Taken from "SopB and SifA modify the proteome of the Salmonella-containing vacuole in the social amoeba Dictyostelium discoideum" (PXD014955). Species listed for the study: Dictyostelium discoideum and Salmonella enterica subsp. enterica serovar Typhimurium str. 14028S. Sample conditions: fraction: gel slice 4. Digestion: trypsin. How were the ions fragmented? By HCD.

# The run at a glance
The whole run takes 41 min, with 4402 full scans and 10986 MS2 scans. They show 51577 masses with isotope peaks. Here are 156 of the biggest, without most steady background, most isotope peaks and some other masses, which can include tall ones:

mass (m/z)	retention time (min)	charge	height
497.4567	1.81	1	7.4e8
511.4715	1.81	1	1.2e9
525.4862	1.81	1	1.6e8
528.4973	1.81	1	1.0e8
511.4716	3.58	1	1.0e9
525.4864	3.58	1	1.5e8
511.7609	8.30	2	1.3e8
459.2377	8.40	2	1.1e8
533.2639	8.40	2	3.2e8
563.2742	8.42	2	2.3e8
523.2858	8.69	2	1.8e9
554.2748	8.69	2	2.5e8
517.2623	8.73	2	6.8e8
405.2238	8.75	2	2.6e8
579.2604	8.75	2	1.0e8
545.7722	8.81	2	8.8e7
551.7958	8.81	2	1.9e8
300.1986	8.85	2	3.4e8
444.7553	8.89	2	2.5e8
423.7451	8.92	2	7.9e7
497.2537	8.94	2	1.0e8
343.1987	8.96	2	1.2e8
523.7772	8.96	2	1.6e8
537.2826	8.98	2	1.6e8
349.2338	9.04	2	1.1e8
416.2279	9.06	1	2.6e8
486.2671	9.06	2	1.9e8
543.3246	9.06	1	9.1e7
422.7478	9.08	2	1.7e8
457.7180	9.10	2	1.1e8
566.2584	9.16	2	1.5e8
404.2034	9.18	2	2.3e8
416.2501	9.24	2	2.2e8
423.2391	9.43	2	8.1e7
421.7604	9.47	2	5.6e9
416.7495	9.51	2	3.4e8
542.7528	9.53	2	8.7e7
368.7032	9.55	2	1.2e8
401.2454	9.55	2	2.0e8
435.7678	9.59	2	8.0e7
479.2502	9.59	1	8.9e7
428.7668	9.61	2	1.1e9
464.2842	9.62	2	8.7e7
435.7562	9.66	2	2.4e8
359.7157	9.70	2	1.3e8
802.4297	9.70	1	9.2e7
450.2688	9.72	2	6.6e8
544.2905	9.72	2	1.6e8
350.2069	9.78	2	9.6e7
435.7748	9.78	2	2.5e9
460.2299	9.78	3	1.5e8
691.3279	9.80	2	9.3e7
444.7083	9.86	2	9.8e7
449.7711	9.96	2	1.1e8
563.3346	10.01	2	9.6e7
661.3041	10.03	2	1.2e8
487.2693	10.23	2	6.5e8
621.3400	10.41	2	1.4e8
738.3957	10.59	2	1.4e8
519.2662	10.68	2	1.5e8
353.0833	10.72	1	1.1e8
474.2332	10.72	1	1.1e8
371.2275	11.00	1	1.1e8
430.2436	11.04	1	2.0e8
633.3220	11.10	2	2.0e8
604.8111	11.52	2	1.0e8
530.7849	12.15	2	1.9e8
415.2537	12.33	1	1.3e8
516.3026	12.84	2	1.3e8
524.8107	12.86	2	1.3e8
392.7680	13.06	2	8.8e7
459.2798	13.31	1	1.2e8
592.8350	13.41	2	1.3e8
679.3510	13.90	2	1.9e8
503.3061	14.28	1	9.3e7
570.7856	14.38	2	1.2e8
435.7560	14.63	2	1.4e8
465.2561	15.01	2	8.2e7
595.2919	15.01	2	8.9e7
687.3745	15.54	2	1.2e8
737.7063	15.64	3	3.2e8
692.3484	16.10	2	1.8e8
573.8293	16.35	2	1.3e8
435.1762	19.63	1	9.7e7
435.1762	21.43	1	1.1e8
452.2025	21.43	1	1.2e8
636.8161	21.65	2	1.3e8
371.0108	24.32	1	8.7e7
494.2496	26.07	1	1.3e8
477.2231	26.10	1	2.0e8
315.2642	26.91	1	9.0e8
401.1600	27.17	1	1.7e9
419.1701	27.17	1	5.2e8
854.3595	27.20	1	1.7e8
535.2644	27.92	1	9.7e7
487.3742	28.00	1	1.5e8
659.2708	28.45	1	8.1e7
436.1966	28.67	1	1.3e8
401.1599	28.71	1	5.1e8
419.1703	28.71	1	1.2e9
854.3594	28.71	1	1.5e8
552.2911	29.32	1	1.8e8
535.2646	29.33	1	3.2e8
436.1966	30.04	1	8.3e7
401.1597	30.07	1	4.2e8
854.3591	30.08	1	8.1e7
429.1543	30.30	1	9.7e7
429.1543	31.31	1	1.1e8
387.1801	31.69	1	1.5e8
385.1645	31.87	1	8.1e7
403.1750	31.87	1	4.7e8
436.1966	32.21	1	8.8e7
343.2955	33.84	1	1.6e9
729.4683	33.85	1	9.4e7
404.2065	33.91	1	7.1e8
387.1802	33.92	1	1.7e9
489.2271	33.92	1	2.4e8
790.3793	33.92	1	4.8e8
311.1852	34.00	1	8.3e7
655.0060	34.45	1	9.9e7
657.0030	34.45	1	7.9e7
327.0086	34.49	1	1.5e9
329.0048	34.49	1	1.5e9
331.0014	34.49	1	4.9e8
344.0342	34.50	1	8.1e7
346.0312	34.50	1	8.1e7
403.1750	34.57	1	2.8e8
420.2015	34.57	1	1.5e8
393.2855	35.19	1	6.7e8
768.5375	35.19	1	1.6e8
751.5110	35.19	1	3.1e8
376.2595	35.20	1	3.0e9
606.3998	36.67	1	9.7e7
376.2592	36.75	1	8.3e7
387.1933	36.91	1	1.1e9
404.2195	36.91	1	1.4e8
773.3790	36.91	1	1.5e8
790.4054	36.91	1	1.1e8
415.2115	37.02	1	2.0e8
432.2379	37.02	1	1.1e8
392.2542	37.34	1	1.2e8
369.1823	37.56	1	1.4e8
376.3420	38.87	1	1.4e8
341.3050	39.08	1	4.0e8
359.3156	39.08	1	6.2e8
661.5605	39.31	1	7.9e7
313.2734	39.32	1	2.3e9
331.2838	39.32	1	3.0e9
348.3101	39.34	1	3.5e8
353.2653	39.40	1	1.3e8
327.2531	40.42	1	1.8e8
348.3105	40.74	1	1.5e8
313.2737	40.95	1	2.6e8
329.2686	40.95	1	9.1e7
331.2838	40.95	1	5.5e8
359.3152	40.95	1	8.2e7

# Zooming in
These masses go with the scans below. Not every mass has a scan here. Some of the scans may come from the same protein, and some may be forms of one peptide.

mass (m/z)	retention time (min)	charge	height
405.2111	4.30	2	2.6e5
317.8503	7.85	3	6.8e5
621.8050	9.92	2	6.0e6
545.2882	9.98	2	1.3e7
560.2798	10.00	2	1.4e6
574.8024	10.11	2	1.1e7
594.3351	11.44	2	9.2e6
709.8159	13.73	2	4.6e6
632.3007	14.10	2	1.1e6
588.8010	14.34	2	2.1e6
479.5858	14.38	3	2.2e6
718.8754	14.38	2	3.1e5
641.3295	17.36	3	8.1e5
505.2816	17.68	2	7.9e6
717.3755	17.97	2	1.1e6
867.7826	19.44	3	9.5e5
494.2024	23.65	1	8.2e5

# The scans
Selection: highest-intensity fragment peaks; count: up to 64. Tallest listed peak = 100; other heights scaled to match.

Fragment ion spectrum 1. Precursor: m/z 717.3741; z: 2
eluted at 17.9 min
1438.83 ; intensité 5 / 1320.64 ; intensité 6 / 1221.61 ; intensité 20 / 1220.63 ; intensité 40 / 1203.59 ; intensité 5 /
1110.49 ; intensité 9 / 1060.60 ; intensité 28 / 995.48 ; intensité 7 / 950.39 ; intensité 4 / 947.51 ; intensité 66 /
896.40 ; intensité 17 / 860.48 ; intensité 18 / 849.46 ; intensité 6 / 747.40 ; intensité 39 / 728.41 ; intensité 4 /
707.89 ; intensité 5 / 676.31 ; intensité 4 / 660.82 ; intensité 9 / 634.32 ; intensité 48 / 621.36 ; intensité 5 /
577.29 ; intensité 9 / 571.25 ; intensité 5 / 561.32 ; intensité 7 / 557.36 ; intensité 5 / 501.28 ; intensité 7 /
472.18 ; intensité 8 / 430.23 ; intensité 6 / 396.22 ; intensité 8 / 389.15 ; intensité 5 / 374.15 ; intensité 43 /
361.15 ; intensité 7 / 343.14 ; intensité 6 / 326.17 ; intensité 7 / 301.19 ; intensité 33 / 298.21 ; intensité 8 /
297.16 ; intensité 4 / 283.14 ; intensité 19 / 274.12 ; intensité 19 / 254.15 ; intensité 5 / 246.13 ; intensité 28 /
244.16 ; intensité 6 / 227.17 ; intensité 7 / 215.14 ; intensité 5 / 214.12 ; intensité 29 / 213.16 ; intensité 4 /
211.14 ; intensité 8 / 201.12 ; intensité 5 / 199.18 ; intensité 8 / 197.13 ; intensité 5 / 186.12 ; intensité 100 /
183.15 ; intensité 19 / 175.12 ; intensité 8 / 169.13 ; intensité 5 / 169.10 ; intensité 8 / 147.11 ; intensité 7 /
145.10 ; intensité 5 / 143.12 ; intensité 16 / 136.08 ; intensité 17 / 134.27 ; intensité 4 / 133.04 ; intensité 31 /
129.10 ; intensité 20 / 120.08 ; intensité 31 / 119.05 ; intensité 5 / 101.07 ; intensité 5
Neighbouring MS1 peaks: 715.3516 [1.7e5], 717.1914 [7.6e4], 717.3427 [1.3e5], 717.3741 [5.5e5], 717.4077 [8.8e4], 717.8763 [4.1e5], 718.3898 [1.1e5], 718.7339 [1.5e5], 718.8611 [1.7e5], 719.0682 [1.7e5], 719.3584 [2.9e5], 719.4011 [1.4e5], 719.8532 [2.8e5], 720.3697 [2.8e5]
Assignments: y_1 +K 147.11 | y_2 +P 244.16 | y_3 +G 301.19 | y_4 +E 430.23 | y_5 +F 577.29 | y_6 +G 634.32 | y_7 +I 747.40 | y_8 +I 860.48 | y_9 +S 947.51 | y_10 +L 1060.60 | y_11 +C[+57.0215] 1220.63 | b_2 +NV 214.12 | b_3 +C[+57.0215] 374.15 | y_1-H2O 129.10 | a_2 186.12 | int(II-CO) 199.18 | int(LS) 201.12 | int(II) 227.17 | int(C[+57.0215]L-CO) 246.13 | int(C[+57.0215]L) 274.12 | int(C[+57.0215]LS-H2O) 343.14 | int(C[+57.0215]LS) 361.15 | imm F 120.08 | imm C(cam) 133.04
Candidate: NVC[+57.0215]LSIIGFEGPK
Probability correct: 0.99

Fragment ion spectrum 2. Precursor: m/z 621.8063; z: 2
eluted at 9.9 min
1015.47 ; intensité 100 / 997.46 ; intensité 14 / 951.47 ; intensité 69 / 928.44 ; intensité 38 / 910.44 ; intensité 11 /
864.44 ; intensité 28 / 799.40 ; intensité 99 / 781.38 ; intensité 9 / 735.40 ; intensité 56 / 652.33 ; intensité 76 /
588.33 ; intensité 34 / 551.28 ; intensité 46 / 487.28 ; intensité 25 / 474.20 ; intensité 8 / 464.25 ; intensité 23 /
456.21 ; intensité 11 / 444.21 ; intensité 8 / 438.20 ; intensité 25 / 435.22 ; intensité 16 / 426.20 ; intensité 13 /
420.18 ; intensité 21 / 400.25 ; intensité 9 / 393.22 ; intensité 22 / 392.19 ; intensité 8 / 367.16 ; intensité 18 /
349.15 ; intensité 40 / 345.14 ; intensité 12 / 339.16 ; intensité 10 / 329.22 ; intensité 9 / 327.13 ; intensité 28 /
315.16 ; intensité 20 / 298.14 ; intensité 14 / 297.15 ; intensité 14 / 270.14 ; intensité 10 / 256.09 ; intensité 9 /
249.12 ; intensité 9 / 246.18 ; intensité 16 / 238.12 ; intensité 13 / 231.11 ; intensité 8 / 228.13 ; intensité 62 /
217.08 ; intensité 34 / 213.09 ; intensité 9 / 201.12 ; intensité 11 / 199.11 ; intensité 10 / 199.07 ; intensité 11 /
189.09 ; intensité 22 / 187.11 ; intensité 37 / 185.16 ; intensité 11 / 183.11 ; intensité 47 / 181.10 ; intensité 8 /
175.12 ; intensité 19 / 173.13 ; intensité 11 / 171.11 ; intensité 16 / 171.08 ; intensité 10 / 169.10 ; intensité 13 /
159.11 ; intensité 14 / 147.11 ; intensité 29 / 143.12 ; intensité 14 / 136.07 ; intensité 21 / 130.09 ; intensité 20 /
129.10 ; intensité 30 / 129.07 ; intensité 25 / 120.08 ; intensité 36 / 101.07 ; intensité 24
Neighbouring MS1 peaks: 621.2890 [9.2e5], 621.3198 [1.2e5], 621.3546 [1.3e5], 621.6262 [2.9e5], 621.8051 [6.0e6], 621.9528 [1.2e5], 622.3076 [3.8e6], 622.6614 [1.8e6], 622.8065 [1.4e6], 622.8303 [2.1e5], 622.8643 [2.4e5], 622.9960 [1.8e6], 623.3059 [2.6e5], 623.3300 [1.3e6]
Assignments: y_1 +K 147.11 | y_2 +V 246.18 | y_3 +M[+15.9949] 393.22 | y_4 +A 464.25 | y_5 +S 551.28 | y_6 +T 652.33 | y_7 +F 799.40 | y_8 +E 928.44 | y_9 +S 1015.47 | b_2 +GA 129.07 | b_3 +V 228.13 | b_4 +S 315.16 | b_5 +E 444.21 | y_1-H2O 129.10 | y_1-NH3 130.09 | y_3-CH4SO 329.22 | y_4-CH4SO 400.25 | y_5-CH4SO 487.28 | y_6-CH4SO 588.33 | y_7-CH4SO 735.40 | y_7-H2O 781.38 | y_8-CH4SO 864.44 | y_8-H2O 910.44 | y_8-NH3++ 456.21 | y_9-CH4SO 951.47 | y_9-H2O 997.46 | b_4-H2O 297.15 | b_5-H2O 426.20 | a_2 101.07 | int(AV-CO) 143.12 | int(VS-CO) 159.11 | int(VS-H2O) 169.10 | int(TS-H2O) 171.08 | int(AV) 171.11 | int(VS) 187.11 | int(TS) 189.09 | int(SE-H2O) 199.07 | int(SE) 217.08 | int(FT-H2O) 231.11 | int(FT) 249.12 | imm F 120.08
Candidate: GAVSEFTSAM[+15.9949]VK
Probability correct: 0.99

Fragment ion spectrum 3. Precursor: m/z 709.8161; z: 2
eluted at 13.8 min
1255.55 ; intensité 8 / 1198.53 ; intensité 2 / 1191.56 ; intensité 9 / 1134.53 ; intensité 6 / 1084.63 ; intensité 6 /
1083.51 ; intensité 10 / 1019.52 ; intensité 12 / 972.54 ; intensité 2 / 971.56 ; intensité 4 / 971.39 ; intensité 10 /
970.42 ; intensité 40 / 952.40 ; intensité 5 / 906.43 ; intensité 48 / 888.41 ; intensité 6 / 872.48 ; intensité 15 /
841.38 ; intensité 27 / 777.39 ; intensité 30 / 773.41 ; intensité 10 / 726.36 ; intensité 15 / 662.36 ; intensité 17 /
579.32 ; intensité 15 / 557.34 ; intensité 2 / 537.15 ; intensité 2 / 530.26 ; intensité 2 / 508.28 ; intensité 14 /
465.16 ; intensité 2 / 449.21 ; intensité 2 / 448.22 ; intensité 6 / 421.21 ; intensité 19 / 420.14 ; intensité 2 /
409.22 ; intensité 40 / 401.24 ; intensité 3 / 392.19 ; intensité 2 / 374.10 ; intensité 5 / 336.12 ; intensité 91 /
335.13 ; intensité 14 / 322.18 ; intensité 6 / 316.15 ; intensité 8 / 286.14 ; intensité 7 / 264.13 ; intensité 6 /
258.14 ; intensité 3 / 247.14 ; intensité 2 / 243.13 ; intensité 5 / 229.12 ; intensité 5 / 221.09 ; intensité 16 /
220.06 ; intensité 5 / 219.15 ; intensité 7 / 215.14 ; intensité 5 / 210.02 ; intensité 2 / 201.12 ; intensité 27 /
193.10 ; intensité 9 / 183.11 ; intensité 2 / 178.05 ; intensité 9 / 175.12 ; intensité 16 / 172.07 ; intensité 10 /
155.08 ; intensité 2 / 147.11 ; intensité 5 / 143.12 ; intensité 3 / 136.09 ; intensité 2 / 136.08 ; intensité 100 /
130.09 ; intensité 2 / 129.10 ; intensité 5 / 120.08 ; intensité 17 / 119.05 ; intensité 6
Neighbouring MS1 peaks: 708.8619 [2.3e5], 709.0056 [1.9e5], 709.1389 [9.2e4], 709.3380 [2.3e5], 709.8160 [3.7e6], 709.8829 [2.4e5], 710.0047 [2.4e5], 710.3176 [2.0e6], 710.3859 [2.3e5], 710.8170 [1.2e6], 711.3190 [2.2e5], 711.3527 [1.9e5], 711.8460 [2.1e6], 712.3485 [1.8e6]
Assignments: y_1 +R 175.12 | y_2 +F 322.18 | y_3 +S 409.22 | y_4 +V 508.28 | y_5 +A 579.32 | y_6 +M[+15.9949] 726.36 | y_7 +D 841.38 | y_8 +E 970.42 | y_9 +I 1083.51 | y_10 +D 1198.53 | y_11 +G 1255.55 | b_2 +YG 221.09 | b_3 +D 336.12 | b_4 +I 449.21 | y_3-NH3 392.19 | y_6-CH4SO 662.36 | y_7-CH4SO 777.39 | y_8-CH4SO 906.43 | y_8-H2O 952.40 | y_11-CH4SO 1191.56 | a_2 193.10 | a_4 421.21 | int(DI-CO) 201.12 | int(IE-CO) 215.14 | int(DI) 229.12 | int(IE) 243.13 | int(AVS) 258.14 | int(GDI) 286.14 | imm F 120.08 | imm Y 136.08
Candidate: YGDIEDM[+15.9949]AVSFR
Probability correct: 0.99

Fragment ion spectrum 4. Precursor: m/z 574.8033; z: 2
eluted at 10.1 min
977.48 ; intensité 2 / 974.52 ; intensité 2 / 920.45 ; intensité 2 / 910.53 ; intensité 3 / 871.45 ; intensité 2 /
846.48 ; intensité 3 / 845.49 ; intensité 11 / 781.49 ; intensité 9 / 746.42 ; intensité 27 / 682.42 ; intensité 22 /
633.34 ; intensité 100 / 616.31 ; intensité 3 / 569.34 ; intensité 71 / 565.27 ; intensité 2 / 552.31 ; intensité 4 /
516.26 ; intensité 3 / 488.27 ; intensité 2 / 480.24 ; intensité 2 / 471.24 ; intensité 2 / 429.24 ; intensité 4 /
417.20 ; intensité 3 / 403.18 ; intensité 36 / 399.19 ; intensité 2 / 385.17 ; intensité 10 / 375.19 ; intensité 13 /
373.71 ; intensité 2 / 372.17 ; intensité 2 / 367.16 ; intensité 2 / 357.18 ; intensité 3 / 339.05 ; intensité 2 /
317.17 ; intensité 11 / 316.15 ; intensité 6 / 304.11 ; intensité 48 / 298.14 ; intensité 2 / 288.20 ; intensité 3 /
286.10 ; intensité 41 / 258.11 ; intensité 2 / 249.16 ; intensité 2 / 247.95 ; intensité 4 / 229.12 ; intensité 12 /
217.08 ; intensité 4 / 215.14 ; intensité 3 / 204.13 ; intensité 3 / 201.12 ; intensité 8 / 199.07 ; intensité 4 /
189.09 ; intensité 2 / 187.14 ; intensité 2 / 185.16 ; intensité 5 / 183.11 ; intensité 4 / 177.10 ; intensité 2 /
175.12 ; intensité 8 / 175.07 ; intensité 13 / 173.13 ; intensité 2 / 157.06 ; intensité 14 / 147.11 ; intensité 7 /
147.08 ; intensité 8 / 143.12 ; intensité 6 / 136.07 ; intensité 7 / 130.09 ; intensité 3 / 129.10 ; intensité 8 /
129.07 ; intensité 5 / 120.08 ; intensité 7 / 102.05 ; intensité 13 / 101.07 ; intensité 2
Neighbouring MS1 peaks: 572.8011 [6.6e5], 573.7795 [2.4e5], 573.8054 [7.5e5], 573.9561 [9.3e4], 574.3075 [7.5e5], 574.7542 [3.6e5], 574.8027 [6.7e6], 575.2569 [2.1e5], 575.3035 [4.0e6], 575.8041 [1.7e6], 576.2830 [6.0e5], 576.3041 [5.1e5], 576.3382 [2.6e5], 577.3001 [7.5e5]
Assignments: y_1 +R 175.12 | y_2 +I 288.20 | y_5 +PTM[+15.9949] 633.34 | y_5++ 317.17 | y_6 +I 746.42 | y_6++ 373.71 | y_7 +V 845.49 | y_8 +E 974.52 | b_2 +SS 175.07 | b_3 +E 304.11 | b_4 +V 403.18 | b_5 +I 516.26 | y_5-CH4SO 569.34 | y_5-NH3 616.31 | y_6-CH4SO 682.42 | y_7-CH4SO 781.49 | y_8-CH4SO 910.53 | b_2-H2O 157.06 | b_3-H2O 286.10 | b_4-H2O 385.17 | a_2 147.08 | a_4 375.19 | a_5 488.27 | int(SE-CO) 189.09 | int(SE-H2O) 199.07 | int(EV-CO) 201.12 | int(SE) 217.08 | int(EV) 229.12 | int(SEV-H2O) 298.14 | int(SEV) 316.15 | imm E 102.05
Candidate: SSEVIPTM[+15.9949]IR
Probability correct: 0.99

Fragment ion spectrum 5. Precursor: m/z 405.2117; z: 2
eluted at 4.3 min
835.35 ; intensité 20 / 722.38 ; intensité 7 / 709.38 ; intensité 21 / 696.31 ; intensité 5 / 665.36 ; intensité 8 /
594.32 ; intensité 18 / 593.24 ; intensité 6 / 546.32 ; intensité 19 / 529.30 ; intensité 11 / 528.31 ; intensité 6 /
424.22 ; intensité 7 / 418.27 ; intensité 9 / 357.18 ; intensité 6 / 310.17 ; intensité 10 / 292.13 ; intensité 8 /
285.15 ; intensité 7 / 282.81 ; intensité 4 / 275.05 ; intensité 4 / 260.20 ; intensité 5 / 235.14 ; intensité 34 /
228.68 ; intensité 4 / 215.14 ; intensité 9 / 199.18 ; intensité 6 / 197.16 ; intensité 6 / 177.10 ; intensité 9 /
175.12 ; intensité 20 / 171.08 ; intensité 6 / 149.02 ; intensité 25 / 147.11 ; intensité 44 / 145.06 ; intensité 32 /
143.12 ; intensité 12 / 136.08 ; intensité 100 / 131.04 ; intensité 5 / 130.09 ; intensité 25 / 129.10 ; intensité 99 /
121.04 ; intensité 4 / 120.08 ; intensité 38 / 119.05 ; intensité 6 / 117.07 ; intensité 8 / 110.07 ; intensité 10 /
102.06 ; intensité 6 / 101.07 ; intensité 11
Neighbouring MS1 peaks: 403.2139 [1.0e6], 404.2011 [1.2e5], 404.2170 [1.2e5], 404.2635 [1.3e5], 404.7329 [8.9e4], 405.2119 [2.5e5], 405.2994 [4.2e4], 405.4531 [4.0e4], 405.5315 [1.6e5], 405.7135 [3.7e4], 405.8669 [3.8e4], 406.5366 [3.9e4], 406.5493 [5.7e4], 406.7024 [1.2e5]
Assignments: y_1 +K 147.11 | y_2 +Y 310.17 | y_3 +N 424.22 | y_5 +GI 594.32 | y_6 +A 665.36 | y_7 +G 722.38 | b_2 +SG 145.06 | y_1-H2O 129.10 | y_1-NH3 130.09 | a_2 117.07 | int(GIN) 285.15 | imm Y 136.08
Candidate: SGAGINYK
Probability correct: 0.95

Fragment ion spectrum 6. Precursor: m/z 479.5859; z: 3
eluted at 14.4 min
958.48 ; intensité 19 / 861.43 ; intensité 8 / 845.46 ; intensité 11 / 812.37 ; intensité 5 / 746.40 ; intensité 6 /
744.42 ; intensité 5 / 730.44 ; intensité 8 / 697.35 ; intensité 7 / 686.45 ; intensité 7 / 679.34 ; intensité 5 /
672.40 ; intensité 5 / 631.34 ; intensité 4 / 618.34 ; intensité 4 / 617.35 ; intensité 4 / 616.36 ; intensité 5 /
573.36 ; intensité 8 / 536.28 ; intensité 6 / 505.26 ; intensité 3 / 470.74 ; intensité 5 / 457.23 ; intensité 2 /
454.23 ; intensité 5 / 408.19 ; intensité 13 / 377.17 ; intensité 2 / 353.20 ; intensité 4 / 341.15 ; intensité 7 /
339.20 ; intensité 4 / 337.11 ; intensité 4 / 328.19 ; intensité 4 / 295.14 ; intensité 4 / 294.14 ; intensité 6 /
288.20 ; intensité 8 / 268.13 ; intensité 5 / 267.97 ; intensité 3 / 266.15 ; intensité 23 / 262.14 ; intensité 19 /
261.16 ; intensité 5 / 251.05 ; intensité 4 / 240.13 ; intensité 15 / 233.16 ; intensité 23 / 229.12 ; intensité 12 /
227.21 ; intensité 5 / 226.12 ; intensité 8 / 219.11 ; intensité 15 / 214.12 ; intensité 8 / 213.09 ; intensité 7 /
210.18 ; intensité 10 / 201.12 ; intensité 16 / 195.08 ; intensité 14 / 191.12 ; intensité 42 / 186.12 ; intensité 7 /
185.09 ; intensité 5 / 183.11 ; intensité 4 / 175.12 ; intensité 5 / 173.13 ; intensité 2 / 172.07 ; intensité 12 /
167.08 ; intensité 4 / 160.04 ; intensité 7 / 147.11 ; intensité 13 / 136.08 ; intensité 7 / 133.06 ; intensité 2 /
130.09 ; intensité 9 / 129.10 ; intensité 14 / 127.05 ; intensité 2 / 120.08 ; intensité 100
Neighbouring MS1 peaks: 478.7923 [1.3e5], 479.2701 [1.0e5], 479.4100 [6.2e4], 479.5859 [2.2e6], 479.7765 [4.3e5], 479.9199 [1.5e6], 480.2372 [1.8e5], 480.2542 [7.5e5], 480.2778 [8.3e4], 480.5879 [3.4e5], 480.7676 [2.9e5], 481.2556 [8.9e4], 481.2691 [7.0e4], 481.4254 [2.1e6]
Assignments: y_1 +K 147.11 | y_2 +D 262.14 | y_3 +D 377.17 | y_4 +K 505.26 | y_5 +L 618.34 | y_6 +Q 746.40 | y_7 +D 861.43 | y_8 +P 958.48 | y_9++ +L 536.28 | b_2 +AF 219.11 | y_1-H2O 129.10 | y_1-NH3 130.09 | y_8-H2O++ 470.74 | a_2 191.12 | int(PD-CO) 185.09 | int(PD) 213.09 | int(FL-CO) 233.16 | int(FL) 261.16 | int(FF) 295.14 | int(PDQ) 341.15 | int(LPDQ) 454.23 | int(PDQLKD) 697.35 | imm F 120.08
Candidate: AFFLPDQLKDDK
Probability correct: 0.99

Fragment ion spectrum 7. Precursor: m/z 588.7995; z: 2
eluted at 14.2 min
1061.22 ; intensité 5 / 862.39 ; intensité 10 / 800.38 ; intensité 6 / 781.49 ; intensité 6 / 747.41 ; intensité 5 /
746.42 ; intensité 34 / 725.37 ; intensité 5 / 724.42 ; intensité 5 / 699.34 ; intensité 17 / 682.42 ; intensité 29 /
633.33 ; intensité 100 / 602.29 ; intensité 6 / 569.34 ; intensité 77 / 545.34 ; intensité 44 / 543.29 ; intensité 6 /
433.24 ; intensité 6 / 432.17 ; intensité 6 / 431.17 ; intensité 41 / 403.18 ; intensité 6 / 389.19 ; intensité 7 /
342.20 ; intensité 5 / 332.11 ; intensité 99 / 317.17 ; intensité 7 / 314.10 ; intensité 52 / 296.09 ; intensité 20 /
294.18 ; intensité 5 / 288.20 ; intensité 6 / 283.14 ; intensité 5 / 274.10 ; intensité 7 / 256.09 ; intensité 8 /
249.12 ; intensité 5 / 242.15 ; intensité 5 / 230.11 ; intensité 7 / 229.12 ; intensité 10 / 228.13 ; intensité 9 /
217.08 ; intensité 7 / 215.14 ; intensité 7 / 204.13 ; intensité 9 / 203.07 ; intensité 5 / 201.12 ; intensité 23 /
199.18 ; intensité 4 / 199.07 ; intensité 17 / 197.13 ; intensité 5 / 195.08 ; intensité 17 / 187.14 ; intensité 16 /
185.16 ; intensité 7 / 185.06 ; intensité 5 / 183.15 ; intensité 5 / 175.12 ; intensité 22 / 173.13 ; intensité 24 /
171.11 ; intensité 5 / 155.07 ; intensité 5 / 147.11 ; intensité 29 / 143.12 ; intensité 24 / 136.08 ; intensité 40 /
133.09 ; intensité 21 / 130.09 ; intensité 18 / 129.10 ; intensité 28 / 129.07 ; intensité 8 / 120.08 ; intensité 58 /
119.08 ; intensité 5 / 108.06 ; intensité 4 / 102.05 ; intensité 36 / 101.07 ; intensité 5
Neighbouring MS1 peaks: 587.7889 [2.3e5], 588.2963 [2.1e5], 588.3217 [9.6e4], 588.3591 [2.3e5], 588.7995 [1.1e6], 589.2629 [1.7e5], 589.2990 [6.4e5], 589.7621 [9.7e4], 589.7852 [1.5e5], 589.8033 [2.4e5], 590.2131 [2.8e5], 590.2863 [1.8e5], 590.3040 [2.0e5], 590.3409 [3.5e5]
Relative to scan 4, this peptide measures about 27.99 Da heavier. Recurring here: that scan's y_1, y_2, y_5, y_5++ and y_6. Moved by the same mass: that scan's b_2 to 203.07, b_3 to 332.11, b_4 to 431.17.
Assignments: y_1 +R 175.12 | y_2 +I 288.20 | y_5 +PTM[+15.9949] 633.33 | y_5++ 317.17 | y_6 +I 746.42 | b_2 +[+27.9949]-SS 203.07 | b_3 +E 332.11 | b_4 +V 431.17 | y_5-CH4SO 569.34 | y_6-CH4SO 682.42 | y_7-CH4SO 781.49 | b_2-H2O 185.06 | b_3-H2O 314.10 | a_4 403.18 | imm E 102.05
Candidate: [+27.9949]-SSEVIPTM[+15.9949]IR
Probability correct: 0.75
Alternatives: SS[+27.9949]EVIPTM[+15.9949]IR [0.05]; S[+27.9949]SEVIPTM[+15.9949]IR [0.05]

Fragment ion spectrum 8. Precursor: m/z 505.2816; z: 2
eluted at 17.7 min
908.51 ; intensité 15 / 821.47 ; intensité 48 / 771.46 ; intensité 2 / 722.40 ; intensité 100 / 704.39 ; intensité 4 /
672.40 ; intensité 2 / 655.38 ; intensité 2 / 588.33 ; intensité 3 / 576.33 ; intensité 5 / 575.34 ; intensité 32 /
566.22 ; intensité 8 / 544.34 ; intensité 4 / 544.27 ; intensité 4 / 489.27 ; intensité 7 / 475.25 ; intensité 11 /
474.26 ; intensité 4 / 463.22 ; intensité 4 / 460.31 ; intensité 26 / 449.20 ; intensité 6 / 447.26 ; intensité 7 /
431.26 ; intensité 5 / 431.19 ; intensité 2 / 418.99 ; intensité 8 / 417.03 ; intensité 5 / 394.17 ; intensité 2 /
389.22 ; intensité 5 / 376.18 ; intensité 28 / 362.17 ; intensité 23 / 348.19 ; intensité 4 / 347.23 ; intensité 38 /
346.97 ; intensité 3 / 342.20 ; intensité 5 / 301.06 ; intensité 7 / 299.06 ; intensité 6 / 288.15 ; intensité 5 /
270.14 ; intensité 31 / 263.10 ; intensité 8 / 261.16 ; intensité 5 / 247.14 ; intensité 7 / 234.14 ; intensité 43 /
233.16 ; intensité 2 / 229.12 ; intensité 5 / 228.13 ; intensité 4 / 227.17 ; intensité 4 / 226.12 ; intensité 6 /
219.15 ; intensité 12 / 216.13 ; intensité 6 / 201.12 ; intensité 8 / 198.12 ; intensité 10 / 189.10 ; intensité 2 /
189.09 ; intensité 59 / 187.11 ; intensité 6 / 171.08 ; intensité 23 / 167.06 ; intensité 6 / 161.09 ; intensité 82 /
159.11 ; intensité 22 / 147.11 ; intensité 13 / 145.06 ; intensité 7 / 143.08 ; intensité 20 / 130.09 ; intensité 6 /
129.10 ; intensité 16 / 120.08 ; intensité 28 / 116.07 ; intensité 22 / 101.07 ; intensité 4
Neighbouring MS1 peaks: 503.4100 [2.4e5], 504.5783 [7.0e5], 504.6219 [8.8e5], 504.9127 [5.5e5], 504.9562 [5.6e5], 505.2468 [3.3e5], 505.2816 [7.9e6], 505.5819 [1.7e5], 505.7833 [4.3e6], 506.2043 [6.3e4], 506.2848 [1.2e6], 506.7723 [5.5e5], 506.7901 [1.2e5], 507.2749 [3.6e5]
Assignments: y_1 +K 147.11 | y_2 +S 234.14 | y_3 +L 347.23 | y_4 +I 460.31 | y_5 +D 575.34 | y_6 +F 722.40 | y_7 +V 821.47 | y_8 +S 908.51 | b_2 +TS 189.09 | b_3 +V 288.15 | y_1-H2O 129.10 | y_1-NH3 130.09 | y_2-H2O 216.13 | y_6-H2O 704.39 | b_2-H2O 171.08 | b_3-H2O 270.14 | a_2 161.09 | int(SV-CO) 159.11 | int(SV) 187.11 | int(LS) 201.12 | int(VF-CO) 219.15 | int(IL) 227.17 | int(DI) 229.12 | int(VF) 247.14 | int(FD) 263.10 | int(DIL) 342.20 | int(VFD) 362.17 | int(FDI) 376.18 | int(SVFD) 449.20 | int(VFDI) 475.25 | int(FDIL) 489.27 | imm F 120.08
Candidate: TSVFDILSK
Probability correct: 0.99

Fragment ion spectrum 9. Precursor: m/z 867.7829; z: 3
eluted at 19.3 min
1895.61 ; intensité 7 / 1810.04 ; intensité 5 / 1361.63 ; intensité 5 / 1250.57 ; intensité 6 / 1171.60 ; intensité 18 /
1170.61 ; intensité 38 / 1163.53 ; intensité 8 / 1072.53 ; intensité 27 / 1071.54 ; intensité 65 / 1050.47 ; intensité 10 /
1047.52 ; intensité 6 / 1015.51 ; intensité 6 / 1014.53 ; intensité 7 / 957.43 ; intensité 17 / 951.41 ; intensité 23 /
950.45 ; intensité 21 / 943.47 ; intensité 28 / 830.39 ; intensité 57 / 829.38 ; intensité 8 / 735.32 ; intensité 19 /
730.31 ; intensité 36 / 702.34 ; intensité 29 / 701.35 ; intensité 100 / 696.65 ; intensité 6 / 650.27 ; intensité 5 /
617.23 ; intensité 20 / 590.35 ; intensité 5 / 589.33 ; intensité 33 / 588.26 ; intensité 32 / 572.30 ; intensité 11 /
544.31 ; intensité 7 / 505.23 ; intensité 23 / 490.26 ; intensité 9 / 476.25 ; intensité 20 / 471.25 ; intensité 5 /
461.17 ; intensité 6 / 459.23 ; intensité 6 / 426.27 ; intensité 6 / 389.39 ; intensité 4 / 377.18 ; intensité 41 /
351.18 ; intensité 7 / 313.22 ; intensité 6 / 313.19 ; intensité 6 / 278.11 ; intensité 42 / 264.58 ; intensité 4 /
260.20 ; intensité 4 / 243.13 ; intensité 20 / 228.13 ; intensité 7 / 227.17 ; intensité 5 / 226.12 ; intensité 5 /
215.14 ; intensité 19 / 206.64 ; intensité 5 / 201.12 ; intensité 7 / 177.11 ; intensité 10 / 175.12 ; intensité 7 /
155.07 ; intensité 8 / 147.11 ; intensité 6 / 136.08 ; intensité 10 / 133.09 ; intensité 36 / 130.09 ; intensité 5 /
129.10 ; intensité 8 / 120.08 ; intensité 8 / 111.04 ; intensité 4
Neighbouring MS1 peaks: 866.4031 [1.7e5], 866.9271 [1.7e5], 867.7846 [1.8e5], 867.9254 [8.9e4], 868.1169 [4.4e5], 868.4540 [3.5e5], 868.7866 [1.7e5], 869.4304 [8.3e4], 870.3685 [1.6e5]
Assignments: y_1 +R 175.12 | y_4 +SNE 505.23 | y_6 +PV 701.35 | y_6++ 351.18 | y_7 +E 830.39 | y_8 +I 943.47 | y_9 +A 1014.53 | y_10 +G 1071.54 | y_11 +V 1170.61 | y_19++ 950.45 | b_2 +YN 278.11 | b_3 +V 377.18 | b_4 +V 476.25 | b_5 +I 589.33 | b_4-NH3 459.23 | b_5-NH3 572.30 | int(IE-CO) 215.14 | int(II) 227.17 | int(NI) 228.13 | int(IE) 243.13 | int(NVV) 313.19 | int(NVVI) 426.27 | imm Y 136.08
Candidate: YNVVIIPM[+15.9949]GGGSNIVGAIEPVSNER
Probability correct: 0.99

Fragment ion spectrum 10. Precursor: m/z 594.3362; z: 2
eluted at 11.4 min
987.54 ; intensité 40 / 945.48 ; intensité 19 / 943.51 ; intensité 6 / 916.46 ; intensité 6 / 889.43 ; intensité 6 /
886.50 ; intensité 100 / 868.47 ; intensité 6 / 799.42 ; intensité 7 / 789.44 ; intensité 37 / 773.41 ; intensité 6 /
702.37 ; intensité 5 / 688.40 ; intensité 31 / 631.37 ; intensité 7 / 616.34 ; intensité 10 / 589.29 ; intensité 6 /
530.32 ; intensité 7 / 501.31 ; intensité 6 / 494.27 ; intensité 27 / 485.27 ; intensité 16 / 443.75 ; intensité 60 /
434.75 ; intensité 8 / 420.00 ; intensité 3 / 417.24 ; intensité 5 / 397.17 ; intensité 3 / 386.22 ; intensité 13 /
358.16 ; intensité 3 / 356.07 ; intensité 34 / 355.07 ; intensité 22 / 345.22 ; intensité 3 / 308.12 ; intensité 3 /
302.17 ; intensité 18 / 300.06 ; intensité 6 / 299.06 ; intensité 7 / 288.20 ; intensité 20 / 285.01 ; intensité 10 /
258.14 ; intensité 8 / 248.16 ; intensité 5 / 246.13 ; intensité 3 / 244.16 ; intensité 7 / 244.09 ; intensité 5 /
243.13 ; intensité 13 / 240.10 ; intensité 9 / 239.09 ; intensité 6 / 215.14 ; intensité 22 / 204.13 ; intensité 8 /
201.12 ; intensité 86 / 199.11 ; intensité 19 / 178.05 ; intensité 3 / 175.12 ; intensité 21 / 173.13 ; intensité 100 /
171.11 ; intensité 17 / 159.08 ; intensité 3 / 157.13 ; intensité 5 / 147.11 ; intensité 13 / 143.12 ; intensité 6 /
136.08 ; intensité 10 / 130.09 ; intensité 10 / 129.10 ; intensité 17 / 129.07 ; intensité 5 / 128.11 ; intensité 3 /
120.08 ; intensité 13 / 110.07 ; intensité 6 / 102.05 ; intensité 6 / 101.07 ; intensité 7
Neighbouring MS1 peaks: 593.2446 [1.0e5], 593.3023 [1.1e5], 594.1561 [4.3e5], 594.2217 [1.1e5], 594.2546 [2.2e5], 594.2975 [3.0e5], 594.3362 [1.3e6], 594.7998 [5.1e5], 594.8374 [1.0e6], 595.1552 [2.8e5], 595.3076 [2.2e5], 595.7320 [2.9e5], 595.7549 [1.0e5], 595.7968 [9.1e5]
Assignments: y_1 +R 175.12 | y_2 +L 288.20 | y_3 +E 417.24 | y_4 +L 530.32 | y_5 +T 631.37 | y_6 +G 688.40 | y_7 +T 789.44 | y_8 +P 886.50 | y_8++ 443.75 | y_9 +T 987.54 | y_9++ 494.27 | b_2 +TV 201.12 | b_3 +T 302.17 | y_7-H2O++ 386.22 | y_8-H2O++ 434.75 | y_9-H2O++ 485.27 | a_2 173.13 | int(TG) 159.08 | int(TP-CO) 171.11 | int(TP) 199.11 | int(TL) 215.14 | int(LE) 243.13 | imm E 102.05
Candidate: TVTPTGTLELR
Probability correct: 0.99

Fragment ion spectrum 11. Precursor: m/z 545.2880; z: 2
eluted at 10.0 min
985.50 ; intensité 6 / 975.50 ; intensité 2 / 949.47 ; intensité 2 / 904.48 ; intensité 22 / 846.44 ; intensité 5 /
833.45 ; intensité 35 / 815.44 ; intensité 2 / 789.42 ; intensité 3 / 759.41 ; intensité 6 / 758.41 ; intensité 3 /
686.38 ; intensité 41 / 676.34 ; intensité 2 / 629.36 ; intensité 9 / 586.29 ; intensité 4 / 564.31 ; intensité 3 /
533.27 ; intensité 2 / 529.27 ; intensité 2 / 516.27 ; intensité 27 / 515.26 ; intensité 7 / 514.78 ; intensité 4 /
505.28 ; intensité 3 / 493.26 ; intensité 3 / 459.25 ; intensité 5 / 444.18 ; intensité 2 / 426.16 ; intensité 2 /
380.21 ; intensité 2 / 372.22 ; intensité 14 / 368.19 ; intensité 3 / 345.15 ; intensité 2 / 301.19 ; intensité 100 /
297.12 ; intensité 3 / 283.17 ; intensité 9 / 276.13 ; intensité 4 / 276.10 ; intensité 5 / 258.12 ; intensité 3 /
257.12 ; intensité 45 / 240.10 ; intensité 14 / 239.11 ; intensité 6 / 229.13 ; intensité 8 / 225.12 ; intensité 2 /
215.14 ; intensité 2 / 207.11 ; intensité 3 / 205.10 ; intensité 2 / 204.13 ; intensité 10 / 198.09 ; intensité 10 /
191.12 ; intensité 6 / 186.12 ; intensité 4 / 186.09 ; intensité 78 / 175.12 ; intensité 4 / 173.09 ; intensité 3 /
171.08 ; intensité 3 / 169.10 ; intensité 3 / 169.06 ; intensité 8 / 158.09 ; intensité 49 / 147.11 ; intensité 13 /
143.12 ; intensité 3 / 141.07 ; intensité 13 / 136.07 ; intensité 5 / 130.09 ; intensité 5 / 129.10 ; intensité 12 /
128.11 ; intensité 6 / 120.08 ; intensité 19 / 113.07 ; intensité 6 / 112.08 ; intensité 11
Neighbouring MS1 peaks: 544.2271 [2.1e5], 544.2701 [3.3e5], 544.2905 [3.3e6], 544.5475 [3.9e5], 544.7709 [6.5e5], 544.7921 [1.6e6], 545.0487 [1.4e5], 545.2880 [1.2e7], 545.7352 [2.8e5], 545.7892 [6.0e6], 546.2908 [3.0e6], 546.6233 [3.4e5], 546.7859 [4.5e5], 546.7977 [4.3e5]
Assignments: y_1 +K 147.11 | y_2 +G 204.13 | y_3 +P 301.19 | y_4 +A 372.22 | y_5 +S 459.25 | y_6 +G 516.27 | y_7 +L 629.36 | y_8 +G 686.38 | y_9 +F 833.45 | y_10 +A 904.48 | b_2 +NA 186.09 | b_3 +A 257.12 | y_1-H2O 129.10 | y_1-NH3 130.09 | y_2-H2O 186.12 | y_3-H2O 283.17 | y_9-H2O 815.44 | b_2-NH3 169.06 | b_3-H2O 239.11 | b_3-NH3 240.10 | a_2 158.09 | a_3 229.13 | int(AP) 169.10 | int(FG) 205.10 | int(AFG) 276.13 | imm F 120.08
Candidate: NAAFGLGSAPGK
Probability correct: 0.99

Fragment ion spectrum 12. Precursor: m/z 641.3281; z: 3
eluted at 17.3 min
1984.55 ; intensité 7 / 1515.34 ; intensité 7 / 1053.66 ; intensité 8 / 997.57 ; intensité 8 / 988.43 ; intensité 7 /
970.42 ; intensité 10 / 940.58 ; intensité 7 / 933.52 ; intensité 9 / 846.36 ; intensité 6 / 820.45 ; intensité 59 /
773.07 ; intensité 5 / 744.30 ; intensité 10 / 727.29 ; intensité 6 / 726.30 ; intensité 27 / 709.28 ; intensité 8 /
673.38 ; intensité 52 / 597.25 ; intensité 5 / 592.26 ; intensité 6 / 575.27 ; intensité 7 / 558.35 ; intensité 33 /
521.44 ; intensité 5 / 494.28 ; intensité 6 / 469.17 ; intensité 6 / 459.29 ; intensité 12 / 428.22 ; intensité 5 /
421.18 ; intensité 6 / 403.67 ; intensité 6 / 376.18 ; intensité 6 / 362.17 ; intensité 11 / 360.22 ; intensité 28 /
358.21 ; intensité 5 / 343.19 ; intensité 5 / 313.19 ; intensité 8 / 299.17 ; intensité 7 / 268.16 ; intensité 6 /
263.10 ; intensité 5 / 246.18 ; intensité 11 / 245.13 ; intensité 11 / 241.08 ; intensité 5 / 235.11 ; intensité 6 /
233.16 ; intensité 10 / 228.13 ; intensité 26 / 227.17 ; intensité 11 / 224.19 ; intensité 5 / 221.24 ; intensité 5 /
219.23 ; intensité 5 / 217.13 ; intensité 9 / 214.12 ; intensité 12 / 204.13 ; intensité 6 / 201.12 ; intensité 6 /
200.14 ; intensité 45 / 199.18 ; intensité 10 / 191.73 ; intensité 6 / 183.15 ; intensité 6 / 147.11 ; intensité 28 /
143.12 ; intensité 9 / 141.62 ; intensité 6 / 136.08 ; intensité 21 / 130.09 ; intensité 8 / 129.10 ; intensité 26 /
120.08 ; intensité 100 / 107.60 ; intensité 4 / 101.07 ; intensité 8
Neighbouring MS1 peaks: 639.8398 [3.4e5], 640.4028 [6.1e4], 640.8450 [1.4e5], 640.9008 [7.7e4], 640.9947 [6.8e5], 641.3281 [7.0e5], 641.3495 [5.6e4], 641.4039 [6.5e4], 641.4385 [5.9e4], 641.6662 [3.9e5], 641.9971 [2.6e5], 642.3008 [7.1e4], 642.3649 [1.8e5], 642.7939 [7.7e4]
Assignments: y_1 +K 147.11 | y_2 +V 246.18 | y_3 +N 360.22 | y_4 +V 459.29 | y_5 +V 558.35 | y_6 +D 673.38 | y_7 +F 820.45 | y_8 +L 933.52 | b_6 744.30 | b_7++ +P 421.18 | b_8 +F 988.43 | y_1-H2O 129.10 | y_1-NH3 130.09 | y_3-NH3 343.19 | b_2-H2O 241.08 | b_4-H2O 469.17 | b_5-H2O 597.25 | b_6-H2O 726.30 | b_6-NH3 727.29 | b_8-H2O 970.42 | int(VN) 214.12 | int(PF-CO) 217.13 | int(FD-CO) 235.11 | int(PF) 245.13 | int(FD) 263.10 | int(VVN) 313.19 | int(PFL) 358.21 | int(FDV) 362.17 | int(LFD) 376.18 | imm F 120.08
Candidate: EENNKEPFLFDVVNVK isolated at M+1
Probability correct: 0.99

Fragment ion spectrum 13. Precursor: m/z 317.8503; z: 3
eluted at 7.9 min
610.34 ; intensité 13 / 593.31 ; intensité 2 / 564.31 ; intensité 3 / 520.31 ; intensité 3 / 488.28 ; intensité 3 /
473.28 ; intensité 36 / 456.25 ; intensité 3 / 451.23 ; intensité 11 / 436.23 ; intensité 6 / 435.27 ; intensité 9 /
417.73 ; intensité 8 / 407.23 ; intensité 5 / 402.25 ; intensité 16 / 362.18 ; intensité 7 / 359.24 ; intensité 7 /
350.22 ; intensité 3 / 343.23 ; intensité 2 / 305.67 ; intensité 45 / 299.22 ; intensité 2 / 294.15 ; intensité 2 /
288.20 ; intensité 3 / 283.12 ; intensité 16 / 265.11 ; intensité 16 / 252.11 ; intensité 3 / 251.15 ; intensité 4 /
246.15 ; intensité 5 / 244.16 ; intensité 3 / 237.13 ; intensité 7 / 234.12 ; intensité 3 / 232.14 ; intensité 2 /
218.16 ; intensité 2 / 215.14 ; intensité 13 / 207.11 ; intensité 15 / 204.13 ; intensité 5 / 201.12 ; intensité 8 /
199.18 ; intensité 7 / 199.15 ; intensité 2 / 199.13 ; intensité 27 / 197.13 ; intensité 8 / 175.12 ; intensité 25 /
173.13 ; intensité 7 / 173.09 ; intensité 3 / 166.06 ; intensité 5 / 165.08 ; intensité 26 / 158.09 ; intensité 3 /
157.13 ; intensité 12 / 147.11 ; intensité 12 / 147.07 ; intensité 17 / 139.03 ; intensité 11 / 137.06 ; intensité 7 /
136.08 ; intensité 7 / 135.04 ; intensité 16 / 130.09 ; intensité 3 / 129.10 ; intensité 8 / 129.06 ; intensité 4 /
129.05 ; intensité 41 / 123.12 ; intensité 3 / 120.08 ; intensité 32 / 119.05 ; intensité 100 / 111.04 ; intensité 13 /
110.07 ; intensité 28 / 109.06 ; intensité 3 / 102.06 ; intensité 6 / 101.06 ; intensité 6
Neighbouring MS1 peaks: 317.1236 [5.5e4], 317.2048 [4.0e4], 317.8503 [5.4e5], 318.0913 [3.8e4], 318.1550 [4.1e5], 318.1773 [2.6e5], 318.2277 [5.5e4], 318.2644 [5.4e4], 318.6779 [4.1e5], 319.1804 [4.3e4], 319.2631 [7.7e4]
Assignments: y_1 +R 175.12 | y_2 +A 246.15 | y_3 +L 359.24 | y_4 +N 473.28 | y_5 +H 610.34 | y_5++ 305.67 | y_1-NH3 158.09 | y_4-NH3 456.25 | y_7-H2O++ 417.73 | a_2 201.12 | int(HNLA) 436.23 | imm E 102.06 | imm H 110.07
Candidate: VEIHNLAR
Probability correct: 0.95

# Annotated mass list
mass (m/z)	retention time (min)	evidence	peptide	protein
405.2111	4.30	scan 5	SGAGINYK	eapA
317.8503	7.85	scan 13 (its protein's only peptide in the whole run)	VEIHNLAR	bms1l (rests on one peptide)
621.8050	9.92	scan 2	GAVSEFTSAM[+15.9949]VK	eapA
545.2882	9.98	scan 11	NAAFGLGSAPGK	eapA
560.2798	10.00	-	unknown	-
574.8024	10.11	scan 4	SSEVIPTM[+15.9949]IR	eapA
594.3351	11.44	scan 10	TVTPTGTLELR	eapA
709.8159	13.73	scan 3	YGDIEDM[+15.9949]AVSFR	eapA
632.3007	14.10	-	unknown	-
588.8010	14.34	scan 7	[+27.9949]-SSEVIPTM[+15.9949]IR (site uncertain)	eapA
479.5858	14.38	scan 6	AFFLPDQLKDDK	eapA
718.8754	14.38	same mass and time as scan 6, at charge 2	AFFLPDQLKDDK	eapA
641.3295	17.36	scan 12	EENNKEPFLFDVVNVK isolated at M+1	eapA
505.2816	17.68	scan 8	TSVFDILSK	eapA
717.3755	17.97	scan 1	NVC[+57.0215]LSIIGFEGPK	eapA
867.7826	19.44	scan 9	YNVVIIPM[+15.9949]GGGSNIVGAIEPVSNER	eapA
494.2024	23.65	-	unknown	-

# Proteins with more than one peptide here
- Scans 1, 2, 3, 4, 5, 6, 7, 8, 9, 10, 11 and 12: 11 peptides of Alkyldihydroxyacetonephosphate synthase (eapA, O96759). These scans cover residues 103-114, 163-187, 260-282, 287-294, 343-352, 370-381, 394-406, 414-434 and 592-607 of its 611 residues.